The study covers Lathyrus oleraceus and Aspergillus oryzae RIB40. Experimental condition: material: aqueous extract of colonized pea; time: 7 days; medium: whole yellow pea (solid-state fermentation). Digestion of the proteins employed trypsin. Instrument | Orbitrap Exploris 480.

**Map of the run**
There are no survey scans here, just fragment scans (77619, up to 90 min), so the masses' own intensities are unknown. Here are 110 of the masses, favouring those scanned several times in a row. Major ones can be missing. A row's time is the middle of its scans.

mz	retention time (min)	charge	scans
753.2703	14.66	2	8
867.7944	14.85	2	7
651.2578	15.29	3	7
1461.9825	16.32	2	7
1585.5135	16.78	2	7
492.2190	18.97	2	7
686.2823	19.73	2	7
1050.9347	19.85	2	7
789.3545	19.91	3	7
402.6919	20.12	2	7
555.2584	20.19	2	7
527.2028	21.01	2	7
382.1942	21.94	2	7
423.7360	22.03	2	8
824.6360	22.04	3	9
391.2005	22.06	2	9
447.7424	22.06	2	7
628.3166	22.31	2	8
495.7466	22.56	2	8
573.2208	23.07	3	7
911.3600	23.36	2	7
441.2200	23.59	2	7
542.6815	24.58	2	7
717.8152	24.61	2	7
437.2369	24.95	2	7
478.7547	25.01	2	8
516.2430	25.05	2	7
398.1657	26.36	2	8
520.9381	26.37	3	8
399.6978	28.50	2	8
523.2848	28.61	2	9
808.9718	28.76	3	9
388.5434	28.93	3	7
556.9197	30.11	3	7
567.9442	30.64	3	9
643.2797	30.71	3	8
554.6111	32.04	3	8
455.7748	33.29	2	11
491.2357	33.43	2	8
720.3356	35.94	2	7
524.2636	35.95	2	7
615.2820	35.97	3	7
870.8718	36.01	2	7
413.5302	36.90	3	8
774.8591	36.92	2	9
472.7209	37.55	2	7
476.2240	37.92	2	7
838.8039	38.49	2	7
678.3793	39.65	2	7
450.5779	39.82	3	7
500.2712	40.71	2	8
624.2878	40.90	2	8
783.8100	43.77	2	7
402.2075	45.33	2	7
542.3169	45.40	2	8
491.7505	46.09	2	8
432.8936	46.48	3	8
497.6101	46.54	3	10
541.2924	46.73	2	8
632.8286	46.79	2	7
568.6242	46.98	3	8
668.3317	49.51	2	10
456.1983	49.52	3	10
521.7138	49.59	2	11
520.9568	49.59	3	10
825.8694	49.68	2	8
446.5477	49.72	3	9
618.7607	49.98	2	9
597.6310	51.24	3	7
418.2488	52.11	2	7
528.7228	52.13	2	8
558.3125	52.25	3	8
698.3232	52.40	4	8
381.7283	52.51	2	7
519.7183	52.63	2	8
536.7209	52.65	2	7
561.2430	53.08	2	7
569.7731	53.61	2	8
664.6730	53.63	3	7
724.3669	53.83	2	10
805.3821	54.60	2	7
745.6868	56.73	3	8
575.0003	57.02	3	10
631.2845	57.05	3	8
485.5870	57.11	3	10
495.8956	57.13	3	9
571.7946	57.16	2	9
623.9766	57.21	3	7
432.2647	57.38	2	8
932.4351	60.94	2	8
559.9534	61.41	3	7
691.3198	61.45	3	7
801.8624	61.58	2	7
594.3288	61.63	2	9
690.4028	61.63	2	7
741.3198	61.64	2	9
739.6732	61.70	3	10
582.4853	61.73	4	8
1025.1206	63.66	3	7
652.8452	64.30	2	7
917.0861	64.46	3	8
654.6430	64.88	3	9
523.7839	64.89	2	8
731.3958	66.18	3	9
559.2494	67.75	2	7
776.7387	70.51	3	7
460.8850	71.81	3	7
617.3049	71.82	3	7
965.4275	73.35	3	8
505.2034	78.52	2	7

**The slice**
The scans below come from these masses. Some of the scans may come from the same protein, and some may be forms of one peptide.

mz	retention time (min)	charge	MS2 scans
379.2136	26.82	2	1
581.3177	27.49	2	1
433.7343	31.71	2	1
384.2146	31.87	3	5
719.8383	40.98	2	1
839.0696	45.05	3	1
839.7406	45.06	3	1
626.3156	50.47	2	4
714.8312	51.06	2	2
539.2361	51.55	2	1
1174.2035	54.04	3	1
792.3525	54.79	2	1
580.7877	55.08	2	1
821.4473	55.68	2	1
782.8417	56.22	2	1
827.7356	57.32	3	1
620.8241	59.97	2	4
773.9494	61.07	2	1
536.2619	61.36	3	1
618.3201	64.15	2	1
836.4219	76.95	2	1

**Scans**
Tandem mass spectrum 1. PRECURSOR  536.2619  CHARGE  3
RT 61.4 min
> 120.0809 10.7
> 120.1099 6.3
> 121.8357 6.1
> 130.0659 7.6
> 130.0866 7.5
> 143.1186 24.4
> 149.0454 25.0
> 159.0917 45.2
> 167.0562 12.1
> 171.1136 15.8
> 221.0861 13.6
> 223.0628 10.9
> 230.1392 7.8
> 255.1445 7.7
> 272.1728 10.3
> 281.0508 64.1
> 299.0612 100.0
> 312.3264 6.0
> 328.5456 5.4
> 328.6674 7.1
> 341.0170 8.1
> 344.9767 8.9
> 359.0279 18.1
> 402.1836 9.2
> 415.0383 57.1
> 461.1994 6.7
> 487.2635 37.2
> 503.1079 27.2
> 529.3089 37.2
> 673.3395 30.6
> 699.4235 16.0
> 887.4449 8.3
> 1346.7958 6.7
Peptide call: no peptide assigned

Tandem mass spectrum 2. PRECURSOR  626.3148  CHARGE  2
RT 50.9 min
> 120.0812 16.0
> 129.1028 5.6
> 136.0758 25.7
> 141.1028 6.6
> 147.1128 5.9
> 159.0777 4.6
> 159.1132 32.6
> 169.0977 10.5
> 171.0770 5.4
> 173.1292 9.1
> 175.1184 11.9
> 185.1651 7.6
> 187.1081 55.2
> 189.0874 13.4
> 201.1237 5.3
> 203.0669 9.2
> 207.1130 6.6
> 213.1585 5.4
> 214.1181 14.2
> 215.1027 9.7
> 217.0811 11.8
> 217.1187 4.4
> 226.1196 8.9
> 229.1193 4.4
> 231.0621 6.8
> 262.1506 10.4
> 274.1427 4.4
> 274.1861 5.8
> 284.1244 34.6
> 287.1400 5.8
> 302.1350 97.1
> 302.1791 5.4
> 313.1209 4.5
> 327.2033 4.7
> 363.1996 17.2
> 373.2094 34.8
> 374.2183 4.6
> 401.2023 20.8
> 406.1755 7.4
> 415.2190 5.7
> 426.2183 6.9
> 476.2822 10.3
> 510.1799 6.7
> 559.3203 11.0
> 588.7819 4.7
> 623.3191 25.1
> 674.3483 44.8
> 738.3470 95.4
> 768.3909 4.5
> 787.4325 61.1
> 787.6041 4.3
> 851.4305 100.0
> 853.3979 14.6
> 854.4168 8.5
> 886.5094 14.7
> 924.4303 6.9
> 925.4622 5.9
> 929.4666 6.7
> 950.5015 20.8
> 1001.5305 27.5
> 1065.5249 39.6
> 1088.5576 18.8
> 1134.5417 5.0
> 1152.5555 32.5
Peptide call: VSDVIDM[+15.9949]ITSR (prob. 99%)
Source protein: DNA, SC003 (AO090003001341, Q2UJ64)
Annotation: a2 = 159.1132, b2-H2O = 169.0977, internal-TS-H2O = 171.0770, y1 = 175.1184, internal-VI-CO = 185.1651, b2 = 187.1081, internal-TS = 189.0874, internal-ID-CO = 201.1237, internal-SD = 203.0669, internal-VI = 213.1585, internal-DV = 215.1027, internal-ID = 229.1193, y2 = 262.1506, a3 = 274.1427, b3-H2O = 284.1244, b3 = 302.1350, y3 = 363.1996, a4 = 373.2094, b4 = 401.2023, internal-SDVI = 415.2190, y7^2 = 426.2183, y4 = 476.2822, y5-CH4SO = 559.3203, y5 = 623.3191, y6-CH4SO = 674.3483, y6 = 738.3470, y7-CH4SO = 787.4325, y7 = 851.4305, y8 = 950.5015, y9-CH4SO = 1001.5305, y9 = 1065.5249, y10-CH4SO = 1088.5576, y10-H2O = 1134.5417, y10 = 1152.5555

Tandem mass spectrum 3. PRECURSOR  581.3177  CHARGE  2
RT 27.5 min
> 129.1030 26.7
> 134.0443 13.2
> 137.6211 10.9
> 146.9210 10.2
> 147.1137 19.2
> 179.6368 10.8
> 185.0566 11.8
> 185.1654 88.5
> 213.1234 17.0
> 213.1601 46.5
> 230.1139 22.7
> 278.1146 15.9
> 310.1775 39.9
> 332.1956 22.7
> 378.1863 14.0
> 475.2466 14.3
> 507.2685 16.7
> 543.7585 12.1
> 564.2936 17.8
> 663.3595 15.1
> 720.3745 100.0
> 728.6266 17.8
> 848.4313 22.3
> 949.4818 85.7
Peptide call: LVTQGGVC[+57.0215]TVK (prob. 99%)
Source protein: DNA, SC012 (AO090012000210, Q2UDE0)
Annotation: y1-H2O = 129.1030, y1 = 147.1137, a2 = 185.1654, b2 = 213.1601, internal-TQ = 230.1139, y9^2 = 475.2466, y4 = 507.2685, y6 = 663.3595, y7 = 720.3745, y8 = 848.4313, y9 = 949.4818

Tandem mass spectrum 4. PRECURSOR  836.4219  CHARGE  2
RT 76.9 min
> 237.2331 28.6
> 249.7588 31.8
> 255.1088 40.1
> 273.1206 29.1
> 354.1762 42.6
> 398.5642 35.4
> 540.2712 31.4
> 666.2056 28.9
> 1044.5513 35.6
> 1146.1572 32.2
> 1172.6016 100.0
Peptide call: AGGSVQGAVEYLLSHPS (prob. 90%)
Source protein: DNA, SC003 (AO090003000467, Q2ULC1)
Annotation: b4-H2O = 255.1088, b4 = 273.1206, b5-H2O = 354.1762, y5 = 540.2712, y9 = 1044.5513, y11 = 1172.6016

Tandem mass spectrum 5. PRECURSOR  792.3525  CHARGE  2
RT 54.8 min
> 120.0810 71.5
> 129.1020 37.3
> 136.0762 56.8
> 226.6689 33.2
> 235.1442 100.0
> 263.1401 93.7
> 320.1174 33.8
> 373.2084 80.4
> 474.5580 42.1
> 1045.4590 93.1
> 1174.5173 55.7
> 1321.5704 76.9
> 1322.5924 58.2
Peptide call: VYFEGWNDAEPEK (prob. 90%)
Source protein: DNA, SC012 (AO090012000210, Q2UDE0)
Annotation: immonium F = 120.0810, y1-H2O = 129.1020, immonium Y = 136.0762, a2 = 235.1442, b2 = 263.1401, y3 = 373.2084, y9 = 1045.4590, y11 = 1321.5704

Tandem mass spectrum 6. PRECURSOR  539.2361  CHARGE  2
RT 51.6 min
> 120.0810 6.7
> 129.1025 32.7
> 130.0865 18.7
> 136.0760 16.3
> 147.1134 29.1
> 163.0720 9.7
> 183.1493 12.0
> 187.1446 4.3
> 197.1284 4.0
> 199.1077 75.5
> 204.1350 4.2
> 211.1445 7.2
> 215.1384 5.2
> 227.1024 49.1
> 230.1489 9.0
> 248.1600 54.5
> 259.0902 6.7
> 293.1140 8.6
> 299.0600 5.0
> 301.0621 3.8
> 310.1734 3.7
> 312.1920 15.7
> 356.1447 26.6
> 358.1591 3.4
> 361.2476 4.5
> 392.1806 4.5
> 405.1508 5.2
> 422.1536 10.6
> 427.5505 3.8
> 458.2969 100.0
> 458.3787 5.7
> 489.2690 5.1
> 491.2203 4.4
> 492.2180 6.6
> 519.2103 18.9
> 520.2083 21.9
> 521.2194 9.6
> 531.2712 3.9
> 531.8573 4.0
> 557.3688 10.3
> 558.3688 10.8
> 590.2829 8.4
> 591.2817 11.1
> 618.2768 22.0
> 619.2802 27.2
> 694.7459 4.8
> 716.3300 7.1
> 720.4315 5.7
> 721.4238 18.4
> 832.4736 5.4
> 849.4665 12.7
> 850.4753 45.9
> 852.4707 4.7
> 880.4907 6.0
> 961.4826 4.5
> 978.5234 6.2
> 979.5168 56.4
Peptide call: no peptide assigned

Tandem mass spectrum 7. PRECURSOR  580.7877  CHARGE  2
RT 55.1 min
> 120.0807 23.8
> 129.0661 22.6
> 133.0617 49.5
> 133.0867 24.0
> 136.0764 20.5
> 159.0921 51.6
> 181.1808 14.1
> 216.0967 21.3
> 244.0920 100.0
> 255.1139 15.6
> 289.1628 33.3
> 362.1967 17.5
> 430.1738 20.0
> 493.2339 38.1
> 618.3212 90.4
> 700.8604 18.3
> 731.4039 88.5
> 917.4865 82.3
Peptide call: DQWLTLDNR (prob. 99%)
Source protein: Thioredoxin reductase aclD (aclD, Q2UPB5)
Annotation: immonium W = 159.0921, a2 = 216.0967, b2 = 244.0920, y2 = 289.1628, b3 = 430.1738, y5 = 618.3212, y6 = 731.4039, y7 = 917.4865

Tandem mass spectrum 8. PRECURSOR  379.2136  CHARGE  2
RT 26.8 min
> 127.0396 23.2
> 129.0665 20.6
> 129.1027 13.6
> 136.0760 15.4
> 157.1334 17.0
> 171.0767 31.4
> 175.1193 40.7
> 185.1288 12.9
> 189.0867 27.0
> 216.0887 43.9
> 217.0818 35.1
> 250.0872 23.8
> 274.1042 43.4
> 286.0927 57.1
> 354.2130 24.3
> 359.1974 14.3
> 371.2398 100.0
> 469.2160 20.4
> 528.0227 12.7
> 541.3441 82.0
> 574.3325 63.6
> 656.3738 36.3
Peptide call: TDGIPVR (prob. 99%)
Source protein: Thioredoxin reductase aclD (aclD, Q2UPB5)
Annotation: y1 = 175.1193, a2 = 189.0867, b2 = 217.0818, b3 = 274.1042, y3-NH3 = 354.2130, y3 = 371.2398, y5 = 541.3441, y6 = 656.3738

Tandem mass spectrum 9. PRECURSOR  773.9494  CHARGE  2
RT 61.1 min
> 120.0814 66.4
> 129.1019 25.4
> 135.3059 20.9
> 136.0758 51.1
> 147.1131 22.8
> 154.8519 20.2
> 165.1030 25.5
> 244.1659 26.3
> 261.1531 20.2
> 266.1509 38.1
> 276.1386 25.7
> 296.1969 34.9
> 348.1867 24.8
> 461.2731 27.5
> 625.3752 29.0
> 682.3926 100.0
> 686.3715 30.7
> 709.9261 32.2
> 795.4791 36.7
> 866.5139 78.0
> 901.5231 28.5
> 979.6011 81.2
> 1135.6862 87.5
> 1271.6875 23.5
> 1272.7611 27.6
Peptide call: GAPSVGVLAIGPVANPK (prob. 99%)
Source protein: Thioredoxin reductase aclD (aclD, Q2UPB5)
Annotation: y1-H2O = 129.1019, y1 = 147.1131, y2 = 244.1659, y6 = 625.3752, y7 = 682.3926, y15^2 = 709.9261, y8 = 795.4791, y9 = 866.5139, y10 = 979.6011, y12 = 1135.6862

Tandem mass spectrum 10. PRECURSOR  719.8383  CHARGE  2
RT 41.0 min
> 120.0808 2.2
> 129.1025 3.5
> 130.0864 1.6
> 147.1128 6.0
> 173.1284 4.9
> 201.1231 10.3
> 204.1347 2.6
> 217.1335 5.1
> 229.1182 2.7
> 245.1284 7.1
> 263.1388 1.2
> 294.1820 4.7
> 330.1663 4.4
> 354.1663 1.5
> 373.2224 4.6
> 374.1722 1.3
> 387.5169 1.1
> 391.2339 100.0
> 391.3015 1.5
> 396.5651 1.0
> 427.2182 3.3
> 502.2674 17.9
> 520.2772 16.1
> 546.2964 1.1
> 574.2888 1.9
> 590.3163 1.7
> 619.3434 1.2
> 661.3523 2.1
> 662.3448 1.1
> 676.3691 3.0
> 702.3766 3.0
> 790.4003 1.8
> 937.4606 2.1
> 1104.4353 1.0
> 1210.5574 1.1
Peptide call: LDSGEFEATDAVGK (prob. 99%)
Source protein: Thioredoxin reductase aclD (aclD, Q2UPB5)
Annotation: immonium F = 120.0808, y1-H2O = 129.1025, y1-NH3 = 130.0864, y1 = 147.1128, a2 = 201.1231, y2 = 204.1347, b2 = 229.1182, y6 = 590.3163, y7 = 661.3523, y8 = 790.4003, y9 = 937.4606, y12 = 1210.5574

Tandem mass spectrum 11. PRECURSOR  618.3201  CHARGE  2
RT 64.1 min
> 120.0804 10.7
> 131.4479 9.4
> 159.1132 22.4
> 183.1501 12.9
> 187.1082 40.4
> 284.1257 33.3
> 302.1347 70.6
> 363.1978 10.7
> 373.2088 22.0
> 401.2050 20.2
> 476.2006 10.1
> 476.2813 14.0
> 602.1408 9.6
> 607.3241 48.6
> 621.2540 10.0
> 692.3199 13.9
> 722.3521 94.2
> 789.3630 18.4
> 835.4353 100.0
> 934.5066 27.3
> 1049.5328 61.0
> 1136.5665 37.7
Relative to scan 2, this peptide measures about 15.99 Da lighter. The peaks in common include that scan's b2, b3, b4, y3 and y4. Moved by the same mass: that scan's y5 to 607.3241, y6 to 722.3521, y7 to 835.4353, y8 to 934.5066, y9 to 1049.5328.
Peptide call: VSDVIDMITSR (prob. 99%)
Source protein: DNA, SC003 (AO090003001341, Q2UJ64)
Annotation: a2 = 159.1132, b2 = 187.1082, b3-H2O = 284.1257, b3 = 302.1347, y3 = 363.1978, a4 = 373.2088, b4 = 401.2050, y4 = 476.2813, y5 = 607.3241, y6 = 722.3521, y7 = 835.4353, y8 = 934.5066, y9 = 1049.5328, y10 = 1136.5665

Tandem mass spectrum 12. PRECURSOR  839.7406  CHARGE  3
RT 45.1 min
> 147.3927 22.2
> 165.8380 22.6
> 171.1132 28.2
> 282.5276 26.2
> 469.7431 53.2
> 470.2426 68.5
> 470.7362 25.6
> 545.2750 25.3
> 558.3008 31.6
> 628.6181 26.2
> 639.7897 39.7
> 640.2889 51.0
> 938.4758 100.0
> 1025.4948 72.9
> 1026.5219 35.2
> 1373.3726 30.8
Peptide call: VAEGEDSHAGPVELVSPPADAPAGSR at M+2 (prob. 60%) / other (prob. 40%)
Source protein: DNA, SC012 (AO090012000210, Q2UDE0), if the peptide is right
Annotation: b2 = 171.1132, y10^2 = 469.7431, y5-NH3 = 470.2426, y6 = 558.3008, b13^2 = 639.7897, b13^2 isotope = 640.2889, y10 = 938.4758, y11 = 1025.4948

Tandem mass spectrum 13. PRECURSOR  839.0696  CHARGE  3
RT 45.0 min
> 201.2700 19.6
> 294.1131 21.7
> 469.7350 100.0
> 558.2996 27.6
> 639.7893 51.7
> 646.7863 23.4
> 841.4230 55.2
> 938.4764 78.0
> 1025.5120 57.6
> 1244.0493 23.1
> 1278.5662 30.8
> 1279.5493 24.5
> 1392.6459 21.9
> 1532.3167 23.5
Peptide call: VAEGEDSHAGPVELVSPPADAPAGSR (prob. 60%) / other (prob. 40%)
Source protein: DNA, SC012 (AO090012000210, Q2UDE0), if the peptide is right
Annotation: y10^2 = 469.7350, y6 = 558.2996, b13^2 = 639.7893, y9 = 841.4230, y10 = 938.4764, y11 = 1025.5120, b13 = 1278.5662

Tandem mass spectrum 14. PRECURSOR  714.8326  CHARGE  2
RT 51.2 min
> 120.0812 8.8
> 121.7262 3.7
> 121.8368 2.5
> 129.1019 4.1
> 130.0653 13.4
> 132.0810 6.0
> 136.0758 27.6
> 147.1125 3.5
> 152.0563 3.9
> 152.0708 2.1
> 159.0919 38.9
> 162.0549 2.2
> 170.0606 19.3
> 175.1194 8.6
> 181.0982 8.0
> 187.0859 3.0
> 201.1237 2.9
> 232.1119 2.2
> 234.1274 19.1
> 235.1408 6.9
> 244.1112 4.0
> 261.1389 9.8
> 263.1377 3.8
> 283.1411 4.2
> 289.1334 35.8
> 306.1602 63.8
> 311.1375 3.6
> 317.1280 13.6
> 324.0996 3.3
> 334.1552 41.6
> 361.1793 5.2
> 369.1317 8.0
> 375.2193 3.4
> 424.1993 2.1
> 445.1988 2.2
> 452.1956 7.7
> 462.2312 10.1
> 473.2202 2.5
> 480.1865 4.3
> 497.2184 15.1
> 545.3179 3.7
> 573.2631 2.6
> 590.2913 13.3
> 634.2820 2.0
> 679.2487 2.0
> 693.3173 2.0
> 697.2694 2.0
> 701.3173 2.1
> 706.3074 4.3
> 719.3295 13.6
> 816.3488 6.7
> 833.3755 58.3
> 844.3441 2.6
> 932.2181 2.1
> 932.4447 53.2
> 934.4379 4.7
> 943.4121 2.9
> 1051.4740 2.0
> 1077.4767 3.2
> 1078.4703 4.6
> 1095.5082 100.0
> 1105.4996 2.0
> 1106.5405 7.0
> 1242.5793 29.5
Peptide call: WFYVNEQTGER (prob. 99%)
Source protein: DNA, SC102 (AO090102000585, Q2UA12)
Annotation: immonium F = 120.0812, immonium Y = 136.0758, immonium W = 159.0919, y1 = 175.1194, internal-YV = 263.1377, a2 = 306.1602, internal-FY = 311.1375, b2 = 334.1552, y3 = 361.1793, y4 = 462.2312, b3 = 497.2184, y5-NH3 = 573.2631, y5 = 590.2913, y6-H2O = 701.3173, y6 = 719.3295, y7-NH3 = 816.3488, y7 = 833.3755, y8 = 932.4447, y9 = 1095.5082, y10 = 1242.5793

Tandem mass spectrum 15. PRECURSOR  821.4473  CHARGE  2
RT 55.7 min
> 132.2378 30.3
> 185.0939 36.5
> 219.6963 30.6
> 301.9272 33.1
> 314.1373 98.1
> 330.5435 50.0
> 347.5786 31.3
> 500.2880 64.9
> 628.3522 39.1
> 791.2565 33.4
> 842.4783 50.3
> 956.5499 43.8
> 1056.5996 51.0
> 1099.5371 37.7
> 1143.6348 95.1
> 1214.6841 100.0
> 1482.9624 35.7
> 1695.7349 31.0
Peptide call: SPEIASTLTIQPVER at M+1 (prob. 99%)
Source protein: Uroporphyrinogen decarboxylase (AO090003000803, Q2UKH8)
Annotation: b2 = 185.0939, b3 = 314.1373, y4 = 500.2880, y5 = 628.3522, y7 = 842.4783, y9 = 1056.5996, y10 = 1143.6348, y11 = 1214.6841

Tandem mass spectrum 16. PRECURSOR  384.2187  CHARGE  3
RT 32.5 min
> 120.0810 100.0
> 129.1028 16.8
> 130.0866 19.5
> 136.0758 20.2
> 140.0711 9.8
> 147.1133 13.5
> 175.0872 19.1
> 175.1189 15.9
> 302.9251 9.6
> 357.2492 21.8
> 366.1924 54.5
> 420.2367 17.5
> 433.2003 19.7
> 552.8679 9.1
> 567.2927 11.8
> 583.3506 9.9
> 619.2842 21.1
Peptide call: KGPHFPEPLK at M+1 (prob. 80%) / other (prob. 20%)
Source protein: Uroporphyrinogen decarboxylase (AO090003000803, Q2UKH8), if the peptide is right
Annotation: immonium F = 120.0810, y1-H2O = 129.1028, y1-NH3 = 130.0866, y1 = 147.1133, y3 = 357.2492, b4 = 420.2367, b5 = 567.2927, y5 = 583.3506

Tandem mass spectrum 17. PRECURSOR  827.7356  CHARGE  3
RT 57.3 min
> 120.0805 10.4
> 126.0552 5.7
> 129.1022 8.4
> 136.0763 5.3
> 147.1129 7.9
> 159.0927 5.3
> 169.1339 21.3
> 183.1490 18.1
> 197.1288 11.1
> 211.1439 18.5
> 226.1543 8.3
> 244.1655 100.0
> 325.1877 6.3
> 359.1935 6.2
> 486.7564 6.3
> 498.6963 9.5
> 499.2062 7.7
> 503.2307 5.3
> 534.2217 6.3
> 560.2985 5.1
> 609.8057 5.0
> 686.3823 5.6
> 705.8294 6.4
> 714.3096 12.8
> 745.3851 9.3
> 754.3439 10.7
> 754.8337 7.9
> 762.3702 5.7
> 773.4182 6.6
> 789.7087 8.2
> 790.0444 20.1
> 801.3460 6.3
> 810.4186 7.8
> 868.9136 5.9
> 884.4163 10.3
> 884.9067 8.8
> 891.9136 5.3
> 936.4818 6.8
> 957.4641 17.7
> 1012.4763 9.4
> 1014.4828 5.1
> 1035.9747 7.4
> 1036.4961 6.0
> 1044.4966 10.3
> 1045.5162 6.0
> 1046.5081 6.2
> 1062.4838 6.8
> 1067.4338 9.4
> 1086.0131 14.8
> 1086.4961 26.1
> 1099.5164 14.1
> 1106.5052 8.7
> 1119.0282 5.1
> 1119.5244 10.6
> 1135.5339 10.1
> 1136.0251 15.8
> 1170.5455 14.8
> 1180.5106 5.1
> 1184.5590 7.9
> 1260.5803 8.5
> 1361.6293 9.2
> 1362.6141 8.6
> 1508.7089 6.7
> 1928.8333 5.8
Peptide call: LPVTWTHHFTSESPDWTVDPK at M+1 (prob. 99%)
Source protein: DNA, SC003 (AO090003001341, Q2UJ64)
Annotation: immonium F = 120.0805, y1-H2O = 129.1022, y1 = 147.1129, immonium W = 159.0927, internal-PV-CO = 169.1339, a2 = 183.1490, internal-PV = 197.1288, b2 = 211.1439, y2-H2O = 226.1543, y2 = 244.1655, y3 = 359.1935, b8^2 = 486.7564, b9^2 = 560.2985, internal-PDWTVD = 714.3096, y6 = 745.3851, b13^2 = 762.3702, y20^3 = 789.7087, y20^3 isotope = 790.0444, y15^2 = 891.9136, y8 = 957.4641, y9 = 1044.4966, y18^2 = 1086.0131, b19^2 = 1119.0282, b19^2 isotope = 1119.5244, y19^2 = 1135.5339, y11 = 1260.5803, y12 = 1361.6293, y13 = 1508.7089

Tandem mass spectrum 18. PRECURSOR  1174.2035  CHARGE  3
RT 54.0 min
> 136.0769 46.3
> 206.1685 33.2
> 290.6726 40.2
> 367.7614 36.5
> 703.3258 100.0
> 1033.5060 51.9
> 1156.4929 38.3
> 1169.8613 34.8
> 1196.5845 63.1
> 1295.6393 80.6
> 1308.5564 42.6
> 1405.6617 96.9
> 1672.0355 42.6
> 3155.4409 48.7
Peptide call: AINHPNADSLYVSTIDC[+57.0215]GDAPGTDNTSLDEATGK at M+1 (prob. 60%) / other (prob. 40%)
Source protein: DNA, SC012 (AO090012000210, Q2UDE0), if the peptide is right
Annotation: immonium Y = 136.0769, y14^2 = 703.3258, b10 = 1033.5060, b12 = 1295.6393

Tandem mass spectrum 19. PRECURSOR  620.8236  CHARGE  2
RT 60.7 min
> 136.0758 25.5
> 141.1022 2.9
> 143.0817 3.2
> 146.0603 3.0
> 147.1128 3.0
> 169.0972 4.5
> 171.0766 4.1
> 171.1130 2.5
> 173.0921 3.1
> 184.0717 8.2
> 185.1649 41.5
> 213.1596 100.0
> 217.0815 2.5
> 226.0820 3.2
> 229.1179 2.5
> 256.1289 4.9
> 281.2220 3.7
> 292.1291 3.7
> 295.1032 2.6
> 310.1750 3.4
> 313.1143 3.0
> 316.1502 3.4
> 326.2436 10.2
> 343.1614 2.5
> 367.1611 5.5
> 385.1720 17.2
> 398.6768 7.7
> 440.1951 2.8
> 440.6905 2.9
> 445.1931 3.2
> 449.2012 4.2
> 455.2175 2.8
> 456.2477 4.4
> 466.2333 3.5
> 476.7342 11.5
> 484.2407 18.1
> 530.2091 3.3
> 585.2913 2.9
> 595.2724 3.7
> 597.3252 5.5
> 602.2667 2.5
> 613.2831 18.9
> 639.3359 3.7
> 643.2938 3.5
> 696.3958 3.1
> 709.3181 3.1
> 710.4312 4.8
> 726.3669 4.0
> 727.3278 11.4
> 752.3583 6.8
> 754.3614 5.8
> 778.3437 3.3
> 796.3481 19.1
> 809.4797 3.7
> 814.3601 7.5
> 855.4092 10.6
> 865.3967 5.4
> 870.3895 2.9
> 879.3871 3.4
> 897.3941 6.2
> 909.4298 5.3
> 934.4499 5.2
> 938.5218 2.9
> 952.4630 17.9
Peptide call: unidentified

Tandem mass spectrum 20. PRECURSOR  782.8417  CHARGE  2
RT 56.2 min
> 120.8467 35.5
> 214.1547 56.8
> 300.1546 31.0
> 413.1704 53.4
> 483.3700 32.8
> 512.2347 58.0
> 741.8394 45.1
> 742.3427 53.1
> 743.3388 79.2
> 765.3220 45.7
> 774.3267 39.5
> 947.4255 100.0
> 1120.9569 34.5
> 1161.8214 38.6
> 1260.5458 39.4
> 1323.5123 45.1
Peptide call: QLNDM[+15.9949]GFYEFER (prob. 60%) / other (prob. 40%)
Source protein: DNA, SC003 (AO090003000467, Q2ULC1), if the peptide is right
Annotation: a2 = 214.1547, y5 = 743.3388, parent-NH3^2 = 774.3267, y7 = 947.4255, y10 = 1323.5123

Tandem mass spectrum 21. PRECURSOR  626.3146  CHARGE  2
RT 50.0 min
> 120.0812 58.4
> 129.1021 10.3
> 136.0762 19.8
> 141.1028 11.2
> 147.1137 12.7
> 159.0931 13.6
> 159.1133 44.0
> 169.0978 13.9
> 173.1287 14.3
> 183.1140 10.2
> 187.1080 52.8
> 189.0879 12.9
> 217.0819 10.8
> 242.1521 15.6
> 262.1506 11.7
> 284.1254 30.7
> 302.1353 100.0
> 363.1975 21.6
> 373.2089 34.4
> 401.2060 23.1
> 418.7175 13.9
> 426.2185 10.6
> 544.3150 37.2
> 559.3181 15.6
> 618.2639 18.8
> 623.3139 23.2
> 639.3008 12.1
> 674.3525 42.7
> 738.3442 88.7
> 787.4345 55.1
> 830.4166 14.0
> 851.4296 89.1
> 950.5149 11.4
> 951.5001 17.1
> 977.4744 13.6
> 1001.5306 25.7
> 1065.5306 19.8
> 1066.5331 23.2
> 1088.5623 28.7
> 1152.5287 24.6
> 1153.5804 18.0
Same precursor as scan 2. The peaks in common include scan 2's b4, y2, y3, y5, y6, y7, y7^2 and y9.
Peptide call: VSDVIDM[+15.9949]ITSR (prob. 99%)
Source protein: DNA, SC003 (AO090003001341, Q2UJ64)
Annotation: a2 = 159.1133, b2-H2O = 169.0978, b2 = 187.1080, internal-TS = 189.0879, y2 = 262.1506, b3-H2O = 284.1254, b3 = 302.1353, y3 = 363.1975, a4 = 373.2089, b4 = 401.2060, y7^2 = 426.2185, y5-CH4SO = 559.3181, y5 = 623.3139, y6 = 738.3442, y7-CH4SO = 787.4345, y7 = 851.4296, y9-CH4SO = 1001.5306, y9 = 1065.5306, y9 isotope = 1066.5331, y10-CH4SO = 1088.5623

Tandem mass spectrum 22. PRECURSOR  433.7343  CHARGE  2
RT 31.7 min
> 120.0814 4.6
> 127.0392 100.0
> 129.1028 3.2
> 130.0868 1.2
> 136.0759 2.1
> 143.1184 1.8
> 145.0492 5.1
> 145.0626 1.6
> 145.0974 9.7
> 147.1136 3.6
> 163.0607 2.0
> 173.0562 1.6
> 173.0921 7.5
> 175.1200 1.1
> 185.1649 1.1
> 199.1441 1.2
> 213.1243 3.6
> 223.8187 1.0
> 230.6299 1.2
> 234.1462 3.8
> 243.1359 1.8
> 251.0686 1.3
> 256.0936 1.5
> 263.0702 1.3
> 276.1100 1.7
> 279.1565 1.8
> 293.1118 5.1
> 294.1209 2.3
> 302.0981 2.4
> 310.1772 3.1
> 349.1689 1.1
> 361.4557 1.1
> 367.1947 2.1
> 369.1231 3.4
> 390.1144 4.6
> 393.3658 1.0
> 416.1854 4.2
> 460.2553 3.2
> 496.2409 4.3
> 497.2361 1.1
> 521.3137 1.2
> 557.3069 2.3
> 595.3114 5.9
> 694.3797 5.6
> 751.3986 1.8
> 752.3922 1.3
Peptide call: TAVVFDSK (prob. 99%)
Source protein: Thioredoxin reductase aclD (aclD, Q2UPB5)
Annotation: immonium F = 120.0814, y1-H2O = 129.1028, y1-NH3 = 130.0868, a2 = 145.0974, y1 = 147.1136, b2 = 173.0921, y2 = 234.1462, y3 = 349.1689, y4 = 496.2409, y5 = 595.3114, y6 = 694.3797

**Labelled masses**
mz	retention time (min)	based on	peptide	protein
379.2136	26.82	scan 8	TDGIPVR	aclD
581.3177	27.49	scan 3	LVTQGGVC[+57.0215]TVK	DNA, SC012 (Q2UDE0)
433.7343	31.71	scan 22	TAVVFDSK	aclD
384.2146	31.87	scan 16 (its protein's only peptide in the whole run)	KGPHFPEPLK at M+1 (uncertain)	Uroporphyrinogen decarboxylase (Q2UKH8), if the peptide is right (rests on one peptide)
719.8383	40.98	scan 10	LDSGEFEATDAVGK	aclD
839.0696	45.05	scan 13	VAEGEDSHAGPVELVSPPADAPAGSR (uncertain)	DNA, SC012 (Q2UDE0), if the peptide is right
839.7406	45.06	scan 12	VAEGEDSHAGPVELVSPPADAPAGSR at M+2 (uncertain)	DNA, SC012 (Q2UDE0), if the peptide is right
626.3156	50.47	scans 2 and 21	VSDVIDM[+15.9949]ITSR	DNA, SC003 (Q2UJ64)
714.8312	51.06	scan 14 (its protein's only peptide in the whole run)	WFYVNEQTGER	DNA, SC102 (Q2UA12) (rests on one peptide)
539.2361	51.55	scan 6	no label	-
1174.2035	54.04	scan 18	AINHPNADSLYVSTIDC[+57.0215]GDAPGTDNTSLDEATGK at M+1 (uncertain)	DNA, SC012 (Q2UDE0), if the peptide is right
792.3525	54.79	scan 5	VYFEGWNDAEPEK	DNA, SC012 (Q2UDE0)
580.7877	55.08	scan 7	DQWLTLDNR	aclD
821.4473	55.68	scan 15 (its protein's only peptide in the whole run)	SPEIASTLTIQPVER at M+1	Uroporphyrinogen decarboxylase (Q2UKH8) (rests on one peptide)
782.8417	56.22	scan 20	QLNDM[+15.9949]GFYEFER (uncertain)	DNA, SC003 (Q2ULC1), if the peptide is right
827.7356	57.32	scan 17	LPVTWTHHFTSESPDWTVDPK at M+1	DNA, SC003 (Q2UJ64)
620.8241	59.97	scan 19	no label	-
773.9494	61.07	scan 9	GAPSVGVLAIGPVANPK	aclD
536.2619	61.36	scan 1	no label	-
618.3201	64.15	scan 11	VSDVIDMITSR	DNA, SC003 (Q2UJ64)
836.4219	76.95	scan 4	AGGSVQGAVEYLLSHPS	DNA, SC003 (Q2ULC1)

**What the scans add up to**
- Scans 2, 11, 17 and 21: 2 peptides of DNA, SC003 (AO090003001341, Q2UJ64). These scans cover residues 81-101 and 106-116 of its 141 residues.
- Scans 3 and 5: 2 peptides of DNA, SC012 (AO090012000210, Q2UDE0). These scans cover residues 363-375 and 421-431 of its 439 residues. Scans 12, 13 and 18 may belong here too.
- Scans 7, 8, 9, 10 and 22: 5 peptides of Thioredoxin reductase aclD (aclD, Q2UPB5). These scans cover residues 30-37, 89-102, 146-162, 199-207 and 215-221 of its 314 residues.